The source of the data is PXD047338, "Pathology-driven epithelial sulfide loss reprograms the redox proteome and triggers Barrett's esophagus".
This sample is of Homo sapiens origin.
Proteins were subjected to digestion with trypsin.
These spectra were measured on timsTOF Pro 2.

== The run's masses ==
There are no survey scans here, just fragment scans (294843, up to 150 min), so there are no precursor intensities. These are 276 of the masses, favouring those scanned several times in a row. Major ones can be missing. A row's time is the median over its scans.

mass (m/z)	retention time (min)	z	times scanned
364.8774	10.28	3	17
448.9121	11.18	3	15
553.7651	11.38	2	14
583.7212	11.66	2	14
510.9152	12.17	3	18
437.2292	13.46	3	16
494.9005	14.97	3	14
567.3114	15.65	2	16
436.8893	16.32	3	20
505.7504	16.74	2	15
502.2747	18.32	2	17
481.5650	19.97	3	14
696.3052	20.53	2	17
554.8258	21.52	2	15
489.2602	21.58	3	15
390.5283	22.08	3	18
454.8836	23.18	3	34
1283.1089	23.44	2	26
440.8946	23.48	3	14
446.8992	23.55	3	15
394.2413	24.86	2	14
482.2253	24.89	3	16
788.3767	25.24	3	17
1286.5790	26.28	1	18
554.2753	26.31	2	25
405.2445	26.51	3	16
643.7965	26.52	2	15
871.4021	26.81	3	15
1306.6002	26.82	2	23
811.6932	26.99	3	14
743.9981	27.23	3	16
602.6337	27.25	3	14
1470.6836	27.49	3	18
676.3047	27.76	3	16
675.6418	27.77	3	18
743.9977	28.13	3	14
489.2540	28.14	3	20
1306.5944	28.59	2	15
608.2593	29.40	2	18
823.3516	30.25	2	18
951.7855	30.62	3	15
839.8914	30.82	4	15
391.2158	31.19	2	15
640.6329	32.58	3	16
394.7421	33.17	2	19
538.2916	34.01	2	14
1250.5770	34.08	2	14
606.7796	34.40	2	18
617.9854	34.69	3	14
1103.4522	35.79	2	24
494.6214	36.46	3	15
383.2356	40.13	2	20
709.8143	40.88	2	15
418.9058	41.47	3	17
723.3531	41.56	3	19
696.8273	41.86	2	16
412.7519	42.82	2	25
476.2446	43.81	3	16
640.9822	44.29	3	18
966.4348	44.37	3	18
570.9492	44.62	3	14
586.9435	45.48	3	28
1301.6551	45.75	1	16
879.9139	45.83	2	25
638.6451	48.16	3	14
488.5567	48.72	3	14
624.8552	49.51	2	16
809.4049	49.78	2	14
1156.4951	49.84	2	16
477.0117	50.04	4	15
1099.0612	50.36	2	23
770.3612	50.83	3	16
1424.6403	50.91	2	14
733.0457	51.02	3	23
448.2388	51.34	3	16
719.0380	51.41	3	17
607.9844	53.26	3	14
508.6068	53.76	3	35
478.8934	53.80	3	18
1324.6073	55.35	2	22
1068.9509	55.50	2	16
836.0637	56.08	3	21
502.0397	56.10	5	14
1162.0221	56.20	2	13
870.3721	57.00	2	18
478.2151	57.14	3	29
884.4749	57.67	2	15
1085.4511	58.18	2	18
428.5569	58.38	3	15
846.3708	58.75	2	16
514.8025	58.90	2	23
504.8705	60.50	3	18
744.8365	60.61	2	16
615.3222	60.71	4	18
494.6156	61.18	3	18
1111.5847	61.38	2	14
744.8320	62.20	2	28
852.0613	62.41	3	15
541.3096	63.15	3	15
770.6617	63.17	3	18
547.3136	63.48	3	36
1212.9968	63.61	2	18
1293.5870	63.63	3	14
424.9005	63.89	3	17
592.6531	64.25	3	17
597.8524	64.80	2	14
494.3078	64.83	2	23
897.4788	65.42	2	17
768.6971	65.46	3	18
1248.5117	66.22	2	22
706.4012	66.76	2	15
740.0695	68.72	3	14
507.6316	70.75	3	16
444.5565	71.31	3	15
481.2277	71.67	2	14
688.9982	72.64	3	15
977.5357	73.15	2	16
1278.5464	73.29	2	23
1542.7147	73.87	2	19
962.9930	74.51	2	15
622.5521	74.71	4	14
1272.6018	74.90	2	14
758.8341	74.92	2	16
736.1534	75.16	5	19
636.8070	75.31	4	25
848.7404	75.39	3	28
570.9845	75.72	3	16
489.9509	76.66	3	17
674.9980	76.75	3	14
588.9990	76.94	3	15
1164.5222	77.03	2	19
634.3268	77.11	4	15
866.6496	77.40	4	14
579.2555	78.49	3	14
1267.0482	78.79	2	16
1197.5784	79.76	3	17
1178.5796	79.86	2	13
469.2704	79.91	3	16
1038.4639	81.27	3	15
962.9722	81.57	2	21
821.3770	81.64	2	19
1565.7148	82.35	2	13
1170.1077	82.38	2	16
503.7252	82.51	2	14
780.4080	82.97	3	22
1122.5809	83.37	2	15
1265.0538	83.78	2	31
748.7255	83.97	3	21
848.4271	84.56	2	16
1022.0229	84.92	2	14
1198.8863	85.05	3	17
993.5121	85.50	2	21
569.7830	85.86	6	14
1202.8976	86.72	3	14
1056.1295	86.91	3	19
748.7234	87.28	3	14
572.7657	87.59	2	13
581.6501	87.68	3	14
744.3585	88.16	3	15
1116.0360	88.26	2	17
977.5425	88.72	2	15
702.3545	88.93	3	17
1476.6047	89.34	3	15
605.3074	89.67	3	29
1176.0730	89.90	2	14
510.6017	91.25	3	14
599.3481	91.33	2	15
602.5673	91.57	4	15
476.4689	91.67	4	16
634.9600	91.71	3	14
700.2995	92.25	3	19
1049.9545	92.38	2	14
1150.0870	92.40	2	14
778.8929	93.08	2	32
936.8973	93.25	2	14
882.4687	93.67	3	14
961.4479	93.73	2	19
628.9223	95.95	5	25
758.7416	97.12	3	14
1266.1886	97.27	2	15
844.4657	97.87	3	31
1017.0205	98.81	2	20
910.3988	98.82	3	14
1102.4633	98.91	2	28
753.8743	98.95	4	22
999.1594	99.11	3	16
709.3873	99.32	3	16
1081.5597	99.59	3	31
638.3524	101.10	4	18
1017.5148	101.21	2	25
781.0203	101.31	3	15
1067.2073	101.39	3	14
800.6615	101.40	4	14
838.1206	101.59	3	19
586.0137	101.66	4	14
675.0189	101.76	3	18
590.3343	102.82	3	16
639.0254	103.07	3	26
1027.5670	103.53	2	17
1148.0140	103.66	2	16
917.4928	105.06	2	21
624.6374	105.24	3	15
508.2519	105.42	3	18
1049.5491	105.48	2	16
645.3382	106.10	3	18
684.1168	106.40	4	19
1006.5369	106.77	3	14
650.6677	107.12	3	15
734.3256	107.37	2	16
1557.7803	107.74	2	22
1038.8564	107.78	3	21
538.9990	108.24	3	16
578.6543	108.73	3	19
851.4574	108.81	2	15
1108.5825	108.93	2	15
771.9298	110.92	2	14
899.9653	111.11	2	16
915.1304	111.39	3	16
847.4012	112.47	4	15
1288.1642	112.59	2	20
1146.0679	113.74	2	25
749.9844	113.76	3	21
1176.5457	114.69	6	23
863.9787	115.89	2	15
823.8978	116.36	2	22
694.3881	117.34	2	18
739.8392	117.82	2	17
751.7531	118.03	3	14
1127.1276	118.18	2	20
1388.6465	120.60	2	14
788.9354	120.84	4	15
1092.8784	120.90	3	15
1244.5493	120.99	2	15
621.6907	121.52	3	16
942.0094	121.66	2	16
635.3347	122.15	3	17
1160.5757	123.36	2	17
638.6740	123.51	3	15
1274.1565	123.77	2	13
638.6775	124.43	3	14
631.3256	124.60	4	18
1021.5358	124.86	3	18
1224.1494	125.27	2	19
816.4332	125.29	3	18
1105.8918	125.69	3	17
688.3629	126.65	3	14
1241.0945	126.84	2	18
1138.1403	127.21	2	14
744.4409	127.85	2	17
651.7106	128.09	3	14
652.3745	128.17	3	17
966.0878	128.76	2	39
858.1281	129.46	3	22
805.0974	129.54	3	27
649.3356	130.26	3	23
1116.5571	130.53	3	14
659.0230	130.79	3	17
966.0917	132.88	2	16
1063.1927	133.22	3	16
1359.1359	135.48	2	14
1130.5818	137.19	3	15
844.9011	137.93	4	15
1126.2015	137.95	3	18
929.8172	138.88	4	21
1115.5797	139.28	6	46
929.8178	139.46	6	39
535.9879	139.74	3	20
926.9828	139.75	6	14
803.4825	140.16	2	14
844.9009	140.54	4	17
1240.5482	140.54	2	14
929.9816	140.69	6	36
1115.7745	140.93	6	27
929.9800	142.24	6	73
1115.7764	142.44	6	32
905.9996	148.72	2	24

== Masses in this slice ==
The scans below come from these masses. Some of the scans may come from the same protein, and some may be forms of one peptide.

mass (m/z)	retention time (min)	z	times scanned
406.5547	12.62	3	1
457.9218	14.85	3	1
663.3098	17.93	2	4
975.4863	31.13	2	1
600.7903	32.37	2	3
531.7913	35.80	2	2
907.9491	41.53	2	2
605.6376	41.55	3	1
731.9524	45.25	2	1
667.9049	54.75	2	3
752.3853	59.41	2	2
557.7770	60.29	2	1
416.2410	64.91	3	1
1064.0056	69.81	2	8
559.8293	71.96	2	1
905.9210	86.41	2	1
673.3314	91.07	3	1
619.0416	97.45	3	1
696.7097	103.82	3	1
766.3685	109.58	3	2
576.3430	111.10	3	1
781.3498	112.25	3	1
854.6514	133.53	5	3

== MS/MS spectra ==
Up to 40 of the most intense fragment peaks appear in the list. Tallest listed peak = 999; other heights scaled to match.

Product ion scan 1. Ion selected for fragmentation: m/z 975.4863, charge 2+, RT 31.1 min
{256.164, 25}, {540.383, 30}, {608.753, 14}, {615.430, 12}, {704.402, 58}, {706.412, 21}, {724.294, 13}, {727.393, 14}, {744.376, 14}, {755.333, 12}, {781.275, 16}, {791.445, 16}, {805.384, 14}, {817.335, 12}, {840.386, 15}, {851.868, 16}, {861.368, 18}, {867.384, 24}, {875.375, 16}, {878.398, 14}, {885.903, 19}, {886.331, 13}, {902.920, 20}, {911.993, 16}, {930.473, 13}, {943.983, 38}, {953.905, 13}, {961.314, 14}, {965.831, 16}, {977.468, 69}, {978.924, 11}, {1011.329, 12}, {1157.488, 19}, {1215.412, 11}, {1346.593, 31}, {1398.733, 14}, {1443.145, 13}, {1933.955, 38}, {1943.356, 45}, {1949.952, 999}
Annotation: y6+ 724.294; b5+ 540.383; b13+ 1398.733; y12-CH4SO+ 1346.593
Suggested sequence: IKVAKPVVEM(+15.99)DGDEM(+15.99)TR (uncertain, 60%)

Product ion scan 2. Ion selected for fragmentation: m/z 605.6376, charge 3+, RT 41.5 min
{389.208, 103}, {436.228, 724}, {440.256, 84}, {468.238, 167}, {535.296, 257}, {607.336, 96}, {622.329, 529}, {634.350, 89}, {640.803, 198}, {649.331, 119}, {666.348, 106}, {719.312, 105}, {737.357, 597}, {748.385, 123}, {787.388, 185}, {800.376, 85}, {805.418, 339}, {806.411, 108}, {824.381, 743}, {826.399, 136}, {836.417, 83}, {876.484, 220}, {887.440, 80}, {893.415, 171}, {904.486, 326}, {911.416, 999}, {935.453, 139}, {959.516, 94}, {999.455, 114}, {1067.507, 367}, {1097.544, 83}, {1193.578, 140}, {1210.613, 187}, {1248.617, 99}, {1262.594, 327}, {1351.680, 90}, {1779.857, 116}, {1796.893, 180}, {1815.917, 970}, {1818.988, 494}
Annotation: y4+ 436.228; y5+ 535.296; y6+ 622.329; y7+ 737.357; y8+ 824.381; y9+ 911.416; y11+ 1067.507; b5+ 649.331; b7+ 805.418; b8+ 904.486; b11+ 1193.578; b12++ 640.803; y9-H2O+ 893.415; b12-H2O+ 1262.594; a8+ 876.484
Suggested sequence: NKDKYVGVSSDSVGGFR (secure, 99%)

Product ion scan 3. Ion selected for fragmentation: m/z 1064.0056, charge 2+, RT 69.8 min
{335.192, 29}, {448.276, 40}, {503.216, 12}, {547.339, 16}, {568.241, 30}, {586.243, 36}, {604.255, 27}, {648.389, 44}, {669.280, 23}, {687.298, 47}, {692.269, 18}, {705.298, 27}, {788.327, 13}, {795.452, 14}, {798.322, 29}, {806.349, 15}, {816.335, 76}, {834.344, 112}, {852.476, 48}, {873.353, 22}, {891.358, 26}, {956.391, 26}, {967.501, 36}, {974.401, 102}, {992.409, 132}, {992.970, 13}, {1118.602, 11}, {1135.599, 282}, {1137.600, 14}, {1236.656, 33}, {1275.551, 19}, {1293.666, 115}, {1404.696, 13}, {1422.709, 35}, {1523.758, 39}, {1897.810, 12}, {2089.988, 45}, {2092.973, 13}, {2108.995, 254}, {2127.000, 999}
Annotation: y3+ 335.192; y4+ 448.276; y5+ 547.339; y6+ 648.389; y7+ 795.452; y8+ 852.476; y9+ 967.501; y11+ 1135.599; y12+ 1236.656; y13+ 1293.666; y14+ 1422.709; y15+ 1523.758; y20++ 992.970; b6+ 503.216; b7+ 604.255; b8+ 705.298; b9+ 834.344; b10+ 891.358; b11+ 992.409; b14+ 1275.551; y14-H2O+ 1404.696; b7-H2O+ 586.243; b8-H2O+ 687.298; b9-H2O+ 816.335; b10-H2O+ 873.353; b11-H2O+ 974.401; a9+ 806.349; p+ 2127.000
Suggested sequence: AASADSTTEGTPADGFTVLSTK (secure, 99%)

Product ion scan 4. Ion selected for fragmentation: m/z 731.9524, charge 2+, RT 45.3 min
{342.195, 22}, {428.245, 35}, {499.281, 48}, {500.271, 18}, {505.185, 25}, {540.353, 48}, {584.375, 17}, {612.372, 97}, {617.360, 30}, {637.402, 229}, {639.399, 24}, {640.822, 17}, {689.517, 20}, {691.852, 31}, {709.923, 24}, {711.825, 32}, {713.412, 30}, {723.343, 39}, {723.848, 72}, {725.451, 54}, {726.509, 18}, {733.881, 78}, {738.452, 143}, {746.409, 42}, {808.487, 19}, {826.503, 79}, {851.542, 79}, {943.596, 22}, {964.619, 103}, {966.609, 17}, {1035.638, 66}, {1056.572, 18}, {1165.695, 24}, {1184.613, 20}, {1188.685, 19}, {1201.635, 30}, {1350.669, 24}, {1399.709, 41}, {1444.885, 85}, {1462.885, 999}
Annotation: y5+ 540.353; y6+ 637.402; y7+ 738.452; y8+ 851.542; y9+ 964.619; y10+ 1035.638; y12++ 639.399; b4+ 428.245; b5+ 499.281; b6+ 612.372; b7+ 725.451; b8+ 826.503; b12+ 1188.685; b8-H2O+ 808.487; a6+ 584.375
Suggested sequence: GKLEAIITPPPAKK (secure, 99%)

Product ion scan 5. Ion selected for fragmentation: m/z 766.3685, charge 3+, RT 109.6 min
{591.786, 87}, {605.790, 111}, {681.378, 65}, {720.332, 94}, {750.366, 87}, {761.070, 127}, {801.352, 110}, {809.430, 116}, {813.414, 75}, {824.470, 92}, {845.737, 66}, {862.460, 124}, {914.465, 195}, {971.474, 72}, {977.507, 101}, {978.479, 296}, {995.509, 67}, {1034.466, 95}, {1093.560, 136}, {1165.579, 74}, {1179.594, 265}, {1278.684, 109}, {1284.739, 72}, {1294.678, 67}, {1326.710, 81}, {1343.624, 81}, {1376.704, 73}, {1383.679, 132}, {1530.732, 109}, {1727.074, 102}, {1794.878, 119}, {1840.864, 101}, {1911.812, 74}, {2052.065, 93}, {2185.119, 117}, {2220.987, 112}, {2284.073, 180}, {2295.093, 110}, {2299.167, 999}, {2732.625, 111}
Annotation: y5+ 681.378; y6+ 809.430; y7+ 995.509; y9+ 1179.594; y11+ 1383.679; b8+ 801.352; b10+ 971.474; y7-NH3+ 978.479; y18-NH3++ 1034.466
Suggested sequence: IVEGSDAEIGM(+15.99)SPWQVM(+15.99)LFR (probable, 90%)

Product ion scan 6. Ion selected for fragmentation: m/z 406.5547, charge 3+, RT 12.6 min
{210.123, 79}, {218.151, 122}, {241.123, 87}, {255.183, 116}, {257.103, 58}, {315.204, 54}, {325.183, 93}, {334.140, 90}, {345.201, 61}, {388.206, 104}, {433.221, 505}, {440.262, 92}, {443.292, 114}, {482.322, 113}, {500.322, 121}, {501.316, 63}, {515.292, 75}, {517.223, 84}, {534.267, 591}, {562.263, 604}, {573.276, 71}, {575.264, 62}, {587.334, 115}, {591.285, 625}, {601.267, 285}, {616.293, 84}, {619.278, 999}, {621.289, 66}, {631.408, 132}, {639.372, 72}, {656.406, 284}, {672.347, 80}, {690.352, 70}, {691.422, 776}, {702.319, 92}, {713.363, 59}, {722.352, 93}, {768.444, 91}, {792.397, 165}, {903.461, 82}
Annotation: y2+ 218.151; y3+ 315.204; y4+ 443.292; y5+ 500.322; y7+ 656.406; b3+ 433.221; b4+ 562.263; b5+ 619.278; b8+ 903.461; y7-NH3+ 639.372; b5-H2O+ 601.267; a4+ 534.267
Suggested sequence: RFEEGVGKPAK (secure, 99%)

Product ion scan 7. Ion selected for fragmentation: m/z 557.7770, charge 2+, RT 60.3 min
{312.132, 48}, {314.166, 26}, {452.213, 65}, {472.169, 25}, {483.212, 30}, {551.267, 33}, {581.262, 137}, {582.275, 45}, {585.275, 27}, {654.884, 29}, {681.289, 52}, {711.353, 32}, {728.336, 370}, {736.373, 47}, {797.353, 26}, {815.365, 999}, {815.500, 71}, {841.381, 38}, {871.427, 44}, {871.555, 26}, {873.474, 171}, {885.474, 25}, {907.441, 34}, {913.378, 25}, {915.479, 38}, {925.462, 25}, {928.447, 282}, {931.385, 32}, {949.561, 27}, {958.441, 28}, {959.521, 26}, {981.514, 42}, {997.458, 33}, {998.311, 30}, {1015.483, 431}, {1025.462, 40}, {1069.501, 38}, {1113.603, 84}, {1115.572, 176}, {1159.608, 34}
Annotation: y4+ 581.262; y5+ 728.336; y6+ 815.365; y7+ 928.447; y8+ 1015.483; y6-H2O+ 797.353; y8-H2O+ 997.458
Suggested sequence: VSISFENYR (secure, 99%)

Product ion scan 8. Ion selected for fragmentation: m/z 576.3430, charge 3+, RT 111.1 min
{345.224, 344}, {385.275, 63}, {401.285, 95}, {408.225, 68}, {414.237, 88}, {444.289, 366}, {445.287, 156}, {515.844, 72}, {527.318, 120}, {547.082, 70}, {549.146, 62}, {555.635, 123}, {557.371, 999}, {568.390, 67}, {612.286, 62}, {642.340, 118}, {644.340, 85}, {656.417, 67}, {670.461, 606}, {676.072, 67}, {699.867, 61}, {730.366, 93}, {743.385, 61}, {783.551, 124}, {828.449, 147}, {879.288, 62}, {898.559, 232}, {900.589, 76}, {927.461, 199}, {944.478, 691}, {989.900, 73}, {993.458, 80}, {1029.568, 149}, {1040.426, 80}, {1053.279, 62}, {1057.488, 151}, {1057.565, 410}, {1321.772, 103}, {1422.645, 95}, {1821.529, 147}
Annotation: y3+ 345.224; y4+ 444.289; y5+ 557.371; y6+ 670.461; y7+ 783.551; y8+ 898.559; b8+ 944.478; b9+ 1057.565; b8-NH3+ 927.461; a9+ 1029.568
Suggested sequence: KVWINTSDIILVGLR (probable, 90%)

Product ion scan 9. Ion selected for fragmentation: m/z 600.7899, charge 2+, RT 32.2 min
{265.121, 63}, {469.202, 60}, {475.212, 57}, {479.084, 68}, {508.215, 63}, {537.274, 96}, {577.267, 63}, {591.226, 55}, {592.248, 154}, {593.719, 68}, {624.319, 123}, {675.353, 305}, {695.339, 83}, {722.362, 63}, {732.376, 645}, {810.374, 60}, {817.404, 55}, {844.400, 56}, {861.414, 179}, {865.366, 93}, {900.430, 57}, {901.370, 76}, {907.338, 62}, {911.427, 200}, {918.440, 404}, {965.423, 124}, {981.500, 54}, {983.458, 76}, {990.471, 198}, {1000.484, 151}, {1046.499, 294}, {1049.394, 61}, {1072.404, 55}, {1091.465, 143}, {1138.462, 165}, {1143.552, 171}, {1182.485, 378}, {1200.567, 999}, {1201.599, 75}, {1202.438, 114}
Annotation: y7+ 675.353; y8+ 732.376; y9+ 861.414; y10+ 918.440; y12+ 1046.499; y13+ 1143.552; b6+ 469.202; y9-NH3+ 844.400; y10-H2O+ 900.430; b7-H2O+ 508.215; p+ 1200.567
Suggested sequence: GPGAGEGPGGAFAR (probable, 90%)

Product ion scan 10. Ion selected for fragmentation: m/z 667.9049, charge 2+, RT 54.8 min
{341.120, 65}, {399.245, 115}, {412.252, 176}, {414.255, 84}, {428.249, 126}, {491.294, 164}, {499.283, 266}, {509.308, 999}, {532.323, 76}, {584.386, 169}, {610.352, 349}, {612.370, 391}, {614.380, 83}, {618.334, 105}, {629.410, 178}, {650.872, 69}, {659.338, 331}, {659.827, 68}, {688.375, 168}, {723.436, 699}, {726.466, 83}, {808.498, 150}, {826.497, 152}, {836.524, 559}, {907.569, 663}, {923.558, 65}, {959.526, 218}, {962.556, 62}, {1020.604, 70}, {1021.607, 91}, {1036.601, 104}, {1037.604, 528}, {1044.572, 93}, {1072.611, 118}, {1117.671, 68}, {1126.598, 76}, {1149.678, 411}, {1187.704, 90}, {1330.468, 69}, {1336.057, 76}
Against scan 4, this peptide measures about 128.10 Da lighter. Recurring here: scan 4's b4+, b5+, b6+ and b8+. Shifted by that mass: that scan's y5+ to 412.252 (y4+ here), y6+ to 509.308 (y5+ here), y7+ to 610.352 (y6+ here), y8+ to 723.436 (y7+ here), y9+ to 836.524 (y8+ here).
Annotation: y4+ 412.252; y5+ 509.308; y6+ 610.352; y7+ 723.436; y8+ 836.524; y9+ 907.569; y10+ 1036.601; y11+ 1149.678; b4+ 428.249; b5+ 499.283; b6+ 612.370; b8+ 826.497; b9+ 923.558; b10+ 1020.604; b11+ 1117.671; b8-H2O+ 808.498
Suggested sequence: GKLEAIITPPPAK (secure, 99%)

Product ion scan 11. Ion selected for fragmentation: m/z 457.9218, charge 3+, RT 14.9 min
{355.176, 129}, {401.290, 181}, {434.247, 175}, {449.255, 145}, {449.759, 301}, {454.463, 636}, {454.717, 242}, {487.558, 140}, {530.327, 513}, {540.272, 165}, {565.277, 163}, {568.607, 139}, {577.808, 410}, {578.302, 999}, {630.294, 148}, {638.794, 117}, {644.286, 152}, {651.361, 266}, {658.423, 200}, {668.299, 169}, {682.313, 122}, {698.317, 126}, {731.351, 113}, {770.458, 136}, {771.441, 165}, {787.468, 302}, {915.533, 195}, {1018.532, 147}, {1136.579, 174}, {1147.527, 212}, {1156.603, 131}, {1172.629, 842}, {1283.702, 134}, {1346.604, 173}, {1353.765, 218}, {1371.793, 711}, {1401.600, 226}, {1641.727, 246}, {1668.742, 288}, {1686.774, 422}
Annotation: y3+ 401.290; y4+ 530.327; y5+ 658.423; y6+ 787.468; y7+ 915.533; y9+ 1172.629; y10+++ 434.247; y7-H2O++ 449.255; y7-NH3++ 449.759; y9-H2O++ 577.808; y9-NH3++ 578.302; y10-NH3+ 1283.702
Suggested sequence: AKQEQEKELLR (secure, 99%)

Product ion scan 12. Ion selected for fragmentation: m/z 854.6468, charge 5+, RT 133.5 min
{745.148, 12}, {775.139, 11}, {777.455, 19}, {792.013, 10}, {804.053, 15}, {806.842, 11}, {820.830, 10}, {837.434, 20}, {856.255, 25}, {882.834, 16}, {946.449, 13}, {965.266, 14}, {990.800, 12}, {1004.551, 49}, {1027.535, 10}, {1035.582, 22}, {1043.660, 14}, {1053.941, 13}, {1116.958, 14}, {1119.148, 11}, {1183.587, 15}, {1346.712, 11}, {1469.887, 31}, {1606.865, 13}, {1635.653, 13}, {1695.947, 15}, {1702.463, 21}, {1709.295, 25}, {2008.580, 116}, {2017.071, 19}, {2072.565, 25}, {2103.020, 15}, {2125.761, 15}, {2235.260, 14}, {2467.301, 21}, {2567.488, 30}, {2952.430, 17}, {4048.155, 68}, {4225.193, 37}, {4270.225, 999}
Annotation: -
Suggested sequence: unidentified

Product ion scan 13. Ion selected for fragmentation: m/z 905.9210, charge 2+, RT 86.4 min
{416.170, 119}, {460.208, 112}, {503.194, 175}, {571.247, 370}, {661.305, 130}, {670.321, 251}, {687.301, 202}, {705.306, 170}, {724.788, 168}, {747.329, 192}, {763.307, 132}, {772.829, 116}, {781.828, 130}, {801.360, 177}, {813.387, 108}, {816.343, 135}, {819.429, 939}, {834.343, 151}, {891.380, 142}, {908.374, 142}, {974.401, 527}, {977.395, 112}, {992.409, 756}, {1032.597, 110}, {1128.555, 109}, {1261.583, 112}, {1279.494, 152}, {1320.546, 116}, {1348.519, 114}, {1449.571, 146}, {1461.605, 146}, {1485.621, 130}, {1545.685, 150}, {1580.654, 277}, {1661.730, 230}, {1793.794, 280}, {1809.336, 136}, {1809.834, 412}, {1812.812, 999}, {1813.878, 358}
Relative to scan 3, the neutral mass is about 316.17 Da lighter. The peaks in common include that scan's b8+, b9+ and b11+. Shifted by that mass: scan 3's y11+ to 819.429 (y8+ here).
Annotation: y8+ 819.429; b5+ 416.170; b8+ 705.306; b9+ 834.343; b10+ 891.380; b11+ 992.409; b17+ 1580.654; b8-H2O+ 687.301; b9-H2O+ 816.343; b11-H2O+ 974.401; b16-H2O+ 1461.605; b18-H2O+ 1661.730
Suggested sequence: AASADSTTEGTPADGFTVL (probable, 90%)

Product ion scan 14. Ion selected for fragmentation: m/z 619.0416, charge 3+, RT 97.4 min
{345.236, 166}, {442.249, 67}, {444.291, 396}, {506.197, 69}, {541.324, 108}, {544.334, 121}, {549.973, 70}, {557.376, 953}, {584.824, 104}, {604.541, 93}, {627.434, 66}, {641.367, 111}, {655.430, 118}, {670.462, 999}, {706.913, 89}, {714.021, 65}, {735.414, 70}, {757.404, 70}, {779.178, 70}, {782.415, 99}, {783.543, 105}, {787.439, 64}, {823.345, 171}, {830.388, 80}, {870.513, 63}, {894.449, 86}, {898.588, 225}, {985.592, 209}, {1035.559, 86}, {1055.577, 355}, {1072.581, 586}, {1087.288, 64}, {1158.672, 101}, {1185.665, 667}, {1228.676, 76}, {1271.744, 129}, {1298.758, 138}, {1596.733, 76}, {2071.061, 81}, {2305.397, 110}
Against scan 8, this peptide measures about 128.10 Da heavier. The peaks in common include scan 8's y4+, y5+, y6+ and y7+. Shifted by that mass: scan 8's b8+ to 1072.581 (b9+ here), b9+ to 1185.665 (b10+ here).
Annotation: y4+ 444.291; y5+ 557.376; y6+ 670.462; y7+ 783.543; y8+ 898.588; y9+ 985.592; b5+ 655.430; b7+ 870.513; b9+ 1072.581; b10+ 1185.665; b11+ 1298.758; b10-NH3++ 584.824; b11-NH3++ 641.367; a5+ 627.434
Suggested sequence: KKVWINTSDIILVGLR (probable, 90%)

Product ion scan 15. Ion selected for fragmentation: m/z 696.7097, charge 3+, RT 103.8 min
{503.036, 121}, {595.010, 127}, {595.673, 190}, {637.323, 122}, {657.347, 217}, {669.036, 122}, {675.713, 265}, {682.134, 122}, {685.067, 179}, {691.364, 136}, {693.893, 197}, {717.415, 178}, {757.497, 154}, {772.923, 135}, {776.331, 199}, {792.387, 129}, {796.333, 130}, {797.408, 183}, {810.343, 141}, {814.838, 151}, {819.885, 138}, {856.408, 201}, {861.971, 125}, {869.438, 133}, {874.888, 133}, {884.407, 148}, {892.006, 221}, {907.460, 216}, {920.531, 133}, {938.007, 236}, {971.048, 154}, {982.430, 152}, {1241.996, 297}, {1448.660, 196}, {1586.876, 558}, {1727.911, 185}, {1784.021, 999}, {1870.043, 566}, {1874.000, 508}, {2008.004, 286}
Annotation: y12++ 693.893; y14+ 1586.876; y16++ 892.006; y16+++ 595.010; y17+ 1870.043; y18++ 971.048; b16-NH3++ 861.971
Suggested sequence: M(+15.99)ASPVSITWAVRPLTLSSR (probable, 90%)

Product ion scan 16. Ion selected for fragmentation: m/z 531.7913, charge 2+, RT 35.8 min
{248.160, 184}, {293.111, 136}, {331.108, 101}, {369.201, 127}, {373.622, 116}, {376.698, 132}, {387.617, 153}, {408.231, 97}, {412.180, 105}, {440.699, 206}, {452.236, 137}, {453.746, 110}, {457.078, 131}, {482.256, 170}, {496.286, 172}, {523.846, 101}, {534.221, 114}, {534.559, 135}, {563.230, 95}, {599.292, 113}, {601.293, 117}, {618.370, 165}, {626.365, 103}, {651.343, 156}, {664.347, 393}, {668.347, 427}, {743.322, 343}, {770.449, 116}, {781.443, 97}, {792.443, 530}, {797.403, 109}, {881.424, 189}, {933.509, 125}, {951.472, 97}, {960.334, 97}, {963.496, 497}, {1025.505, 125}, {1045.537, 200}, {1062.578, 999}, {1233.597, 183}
Annotation: y2+ 248.160; y6+ 664.347; y7+ 792.443; y8++ 453.746; y9+ 963.496; y9++ 482.256; b6+ 601.293; b8-H2O+ 797.403; p+ 1062.578
Suggested sequence: VGNKSDLTTK (secure, 99%)

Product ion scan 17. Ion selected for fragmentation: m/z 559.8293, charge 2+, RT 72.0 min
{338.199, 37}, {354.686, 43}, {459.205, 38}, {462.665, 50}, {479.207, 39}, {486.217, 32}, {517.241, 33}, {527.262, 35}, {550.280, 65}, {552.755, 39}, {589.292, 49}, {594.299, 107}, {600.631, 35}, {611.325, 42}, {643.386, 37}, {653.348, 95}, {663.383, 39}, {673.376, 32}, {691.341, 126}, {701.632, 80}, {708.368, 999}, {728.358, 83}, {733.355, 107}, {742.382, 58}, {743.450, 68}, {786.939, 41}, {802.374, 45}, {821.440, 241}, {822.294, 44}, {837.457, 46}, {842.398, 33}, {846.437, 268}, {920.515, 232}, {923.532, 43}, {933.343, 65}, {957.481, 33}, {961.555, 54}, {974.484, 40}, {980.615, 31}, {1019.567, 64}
Annotation: y5+ 611.325; y6+ 708.368; y6++ 354.686; y7+ 821.440; y8+ 920.515; y5-NH3+ 594.299; y6-NH3+ 691.341
Suggested sequence: VVVIPYVSSR (probable, 90%)

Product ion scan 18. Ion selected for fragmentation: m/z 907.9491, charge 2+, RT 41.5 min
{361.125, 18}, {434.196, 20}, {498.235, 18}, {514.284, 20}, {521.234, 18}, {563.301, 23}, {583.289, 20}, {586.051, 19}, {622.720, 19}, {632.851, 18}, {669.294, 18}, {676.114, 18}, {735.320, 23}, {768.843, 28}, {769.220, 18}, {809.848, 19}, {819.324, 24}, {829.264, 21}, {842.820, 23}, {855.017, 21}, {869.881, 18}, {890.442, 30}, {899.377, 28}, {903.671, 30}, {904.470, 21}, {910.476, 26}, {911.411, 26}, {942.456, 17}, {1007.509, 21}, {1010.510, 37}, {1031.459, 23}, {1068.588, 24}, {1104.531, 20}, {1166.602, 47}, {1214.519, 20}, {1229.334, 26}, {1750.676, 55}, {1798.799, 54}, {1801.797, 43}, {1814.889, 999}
Annotation: y9+ 911.411; y10+ 1010.510; y12+ 1166.602
Suggested sequence: NKDKYVGVSSDSVGGFR (uncertain, 60%)

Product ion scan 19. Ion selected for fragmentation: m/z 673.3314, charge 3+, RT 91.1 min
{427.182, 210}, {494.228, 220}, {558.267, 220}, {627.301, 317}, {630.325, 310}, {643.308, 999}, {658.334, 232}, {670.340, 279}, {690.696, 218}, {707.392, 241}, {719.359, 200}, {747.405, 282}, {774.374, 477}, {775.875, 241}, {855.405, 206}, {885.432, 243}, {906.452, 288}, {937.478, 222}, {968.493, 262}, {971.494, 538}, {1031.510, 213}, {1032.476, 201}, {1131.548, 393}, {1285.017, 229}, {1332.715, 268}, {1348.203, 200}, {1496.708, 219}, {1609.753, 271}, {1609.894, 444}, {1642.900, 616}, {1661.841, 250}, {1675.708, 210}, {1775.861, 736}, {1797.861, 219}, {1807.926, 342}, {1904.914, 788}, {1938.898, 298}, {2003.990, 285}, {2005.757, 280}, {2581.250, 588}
Annotation: y8+ 1032.476; y9+ 1131.548; y13++ 774.374; y15+ 1775.861; y16+ 1904.914; b5+ 558.267; b9-H2O+ 968.493
Suggested sequence: LEDLSESIVNDFAYM(+15.99)KK (probable, 90%)

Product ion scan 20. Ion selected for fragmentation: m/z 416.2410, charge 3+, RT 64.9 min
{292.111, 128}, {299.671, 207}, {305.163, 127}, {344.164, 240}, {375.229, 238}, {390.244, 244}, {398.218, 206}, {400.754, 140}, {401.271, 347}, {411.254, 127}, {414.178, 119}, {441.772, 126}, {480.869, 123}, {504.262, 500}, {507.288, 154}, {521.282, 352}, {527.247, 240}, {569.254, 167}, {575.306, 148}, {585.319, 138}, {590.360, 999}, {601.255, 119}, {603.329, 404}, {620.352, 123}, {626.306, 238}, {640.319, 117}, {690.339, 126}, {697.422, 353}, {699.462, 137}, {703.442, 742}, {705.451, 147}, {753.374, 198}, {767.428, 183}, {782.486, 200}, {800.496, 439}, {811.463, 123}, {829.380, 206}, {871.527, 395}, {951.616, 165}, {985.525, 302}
Annotation: y3+ 390.244; y5+ 590.360; y6+ 703.442; y7+ 800.496; y7++ 400.754; y8+ 871.527; y7-H2O+ 782.486
Suggested sequence: LFDAPLSISKR (secure, 99%)

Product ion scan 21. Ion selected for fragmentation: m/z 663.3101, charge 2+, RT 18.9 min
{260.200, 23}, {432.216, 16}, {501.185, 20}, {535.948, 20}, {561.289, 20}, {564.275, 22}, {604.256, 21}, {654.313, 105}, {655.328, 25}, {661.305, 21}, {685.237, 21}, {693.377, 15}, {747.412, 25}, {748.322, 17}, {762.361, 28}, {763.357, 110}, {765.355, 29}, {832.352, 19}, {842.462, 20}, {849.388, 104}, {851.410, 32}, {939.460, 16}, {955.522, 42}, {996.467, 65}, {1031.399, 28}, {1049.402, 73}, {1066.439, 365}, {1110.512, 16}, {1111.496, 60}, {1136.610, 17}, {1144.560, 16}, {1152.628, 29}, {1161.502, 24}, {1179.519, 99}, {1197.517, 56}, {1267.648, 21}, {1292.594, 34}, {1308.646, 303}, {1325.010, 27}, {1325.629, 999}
Annotation: y2+ 260.200; y5+ 561.289; y7+ 762.361; y8+ 849.388; y9+ 996.467; y10+ 1110.512; y11+ 1197.517; b5+ 564.275; b7+ 765.355; b10+ 1066.439; b11+ 1179.519; y8-NH3+ 832.352; b6-NH3+ 661.305; b7-NH3+ 748.322; b10-NH3+ 1049.402; b11-H2O+ 1161.502; p-H2O++ 654.313; p+ 1325.629
Suggested sequence: KSNFSNSADDIK (probable, 90%)

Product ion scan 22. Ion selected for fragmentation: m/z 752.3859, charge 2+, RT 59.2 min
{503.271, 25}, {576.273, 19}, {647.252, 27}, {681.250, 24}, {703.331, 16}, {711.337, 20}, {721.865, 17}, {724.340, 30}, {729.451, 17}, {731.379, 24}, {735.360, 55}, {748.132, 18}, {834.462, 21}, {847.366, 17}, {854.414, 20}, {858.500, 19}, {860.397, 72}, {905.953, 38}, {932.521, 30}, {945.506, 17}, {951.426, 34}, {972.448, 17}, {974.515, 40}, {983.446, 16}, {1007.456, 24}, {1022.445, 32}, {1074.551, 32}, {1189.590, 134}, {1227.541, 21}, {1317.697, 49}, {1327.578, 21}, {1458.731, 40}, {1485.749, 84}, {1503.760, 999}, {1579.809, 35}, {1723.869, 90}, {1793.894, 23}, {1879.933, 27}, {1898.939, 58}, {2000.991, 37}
Annotation: y7+ 729.451; y8+ 858.500; y10+ 1074.551; y11+ 1189.590; y12+ 1317.697; p+ 1503.760
Suggested sequence: WKDTDEADLVLAK (probable, 90%)

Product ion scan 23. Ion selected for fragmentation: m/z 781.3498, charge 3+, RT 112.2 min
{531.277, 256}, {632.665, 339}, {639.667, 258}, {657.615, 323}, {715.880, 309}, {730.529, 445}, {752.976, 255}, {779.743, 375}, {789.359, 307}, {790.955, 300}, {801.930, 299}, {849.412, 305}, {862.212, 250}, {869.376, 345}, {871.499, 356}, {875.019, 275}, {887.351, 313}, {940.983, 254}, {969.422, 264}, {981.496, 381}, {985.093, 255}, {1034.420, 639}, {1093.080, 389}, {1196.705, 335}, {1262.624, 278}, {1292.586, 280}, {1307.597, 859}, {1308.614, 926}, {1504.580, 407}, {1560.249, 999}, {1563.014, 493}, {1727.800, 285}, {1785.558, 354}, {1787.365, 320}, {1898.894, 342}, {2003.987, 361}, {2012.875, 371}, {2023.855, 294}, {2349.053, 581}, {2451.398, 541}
Annotation: -
Suggested sequence: unidentified

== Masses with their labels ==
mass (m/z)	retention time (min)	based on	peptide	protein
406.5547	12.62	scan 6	RFEEGVGKPAK	EXOC8
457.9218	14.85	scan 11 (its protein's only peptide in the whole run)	AKQEQEKELLR	CTR9 (rests on one peptide)
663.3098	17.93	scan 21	KSNFSNSADDIK	CBX5
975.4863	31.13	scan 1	IKVAKPVVEM(+15.99)DGDEM(+15.99)TR (uncertain)	IDH2, if the peptide is right
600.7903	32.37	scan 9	GPGAGEGPGGAFAR	WASH2P (or a close relative)
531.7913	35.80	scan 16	VGNKSDLTTK	RAB1B (or a close relative)
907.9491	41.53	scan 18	NKDKYVGVSSDSVGGFR (uncertain)	CLINT1, if the peptide is right
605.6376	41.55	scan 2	NKDKYVGVSSDSVGGFR	CLINT1
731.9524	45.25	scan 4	GKLEAIITPPPAKK	MACROH2A1
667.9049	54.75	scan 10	GKLEAIITPPPAK	MACROH2A1
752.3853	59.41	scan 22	WKDTDEADLVLAK	CBX5
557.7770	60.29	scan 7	VSISFENYR	RIOK3
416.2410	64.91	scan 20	LFDAPLSISKR	WASH2P (or a close relative)
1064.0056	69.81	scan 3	AASADSTTEGTPADGFTVLSTK	MACROH2A1
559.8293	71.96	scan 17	VVVIPYVSSR	AACS
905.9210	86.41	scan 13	AASADSTTEGTPADGFTVL	MACROH2A1
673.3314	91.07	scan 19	LEDLSESIVNDFAYM(+15.99)KK	TMED10
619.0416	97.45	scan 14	KKVWINTSDIILVGLR	EIF1AY (or a close relative)
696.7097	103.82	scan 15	M(+15.99)ASPVSITWAVRPLTLSSR	KLK11
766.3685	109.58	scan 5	IVEGSDAEIGM(+15.99)SPWQVM(+15.99)LFR	F2
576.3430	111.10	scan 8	KVWINTSDIILVGLR	EIF1AY (or a close relative)
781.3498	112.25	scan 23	unknown	-
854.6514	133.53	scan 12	unknown	-

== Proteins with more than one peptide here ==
- Scans 3, 4, 10 and 13: 4 peptides of Core histone macro-H2A.1 (MACROH2A1, O75367). These scans cover residues 122-135 and 168-189 of its 369 residues.
- Scans 8 and 14: 2 peptides of Eukaryotic translation initiation factor 1A, Y-chromosomal (EIF1AY, O14602). These scans cover residues 67-82 of its 144 residues. Each could also come from a close relative.
- Scans 9 and 20: 2 peptides of WAS protein family homolog 2 (WASH2P, Q6VEQ5). These scans cover residues 211-221 and 427-440 of its 465 residues. Each could also come from a close relative.
- Scans 21 and 22: 2 peptides of Chromobox protein homolog 5 (CBX5, P45973). These scans cover residues 91-102 and 142-154 of its 191 residues.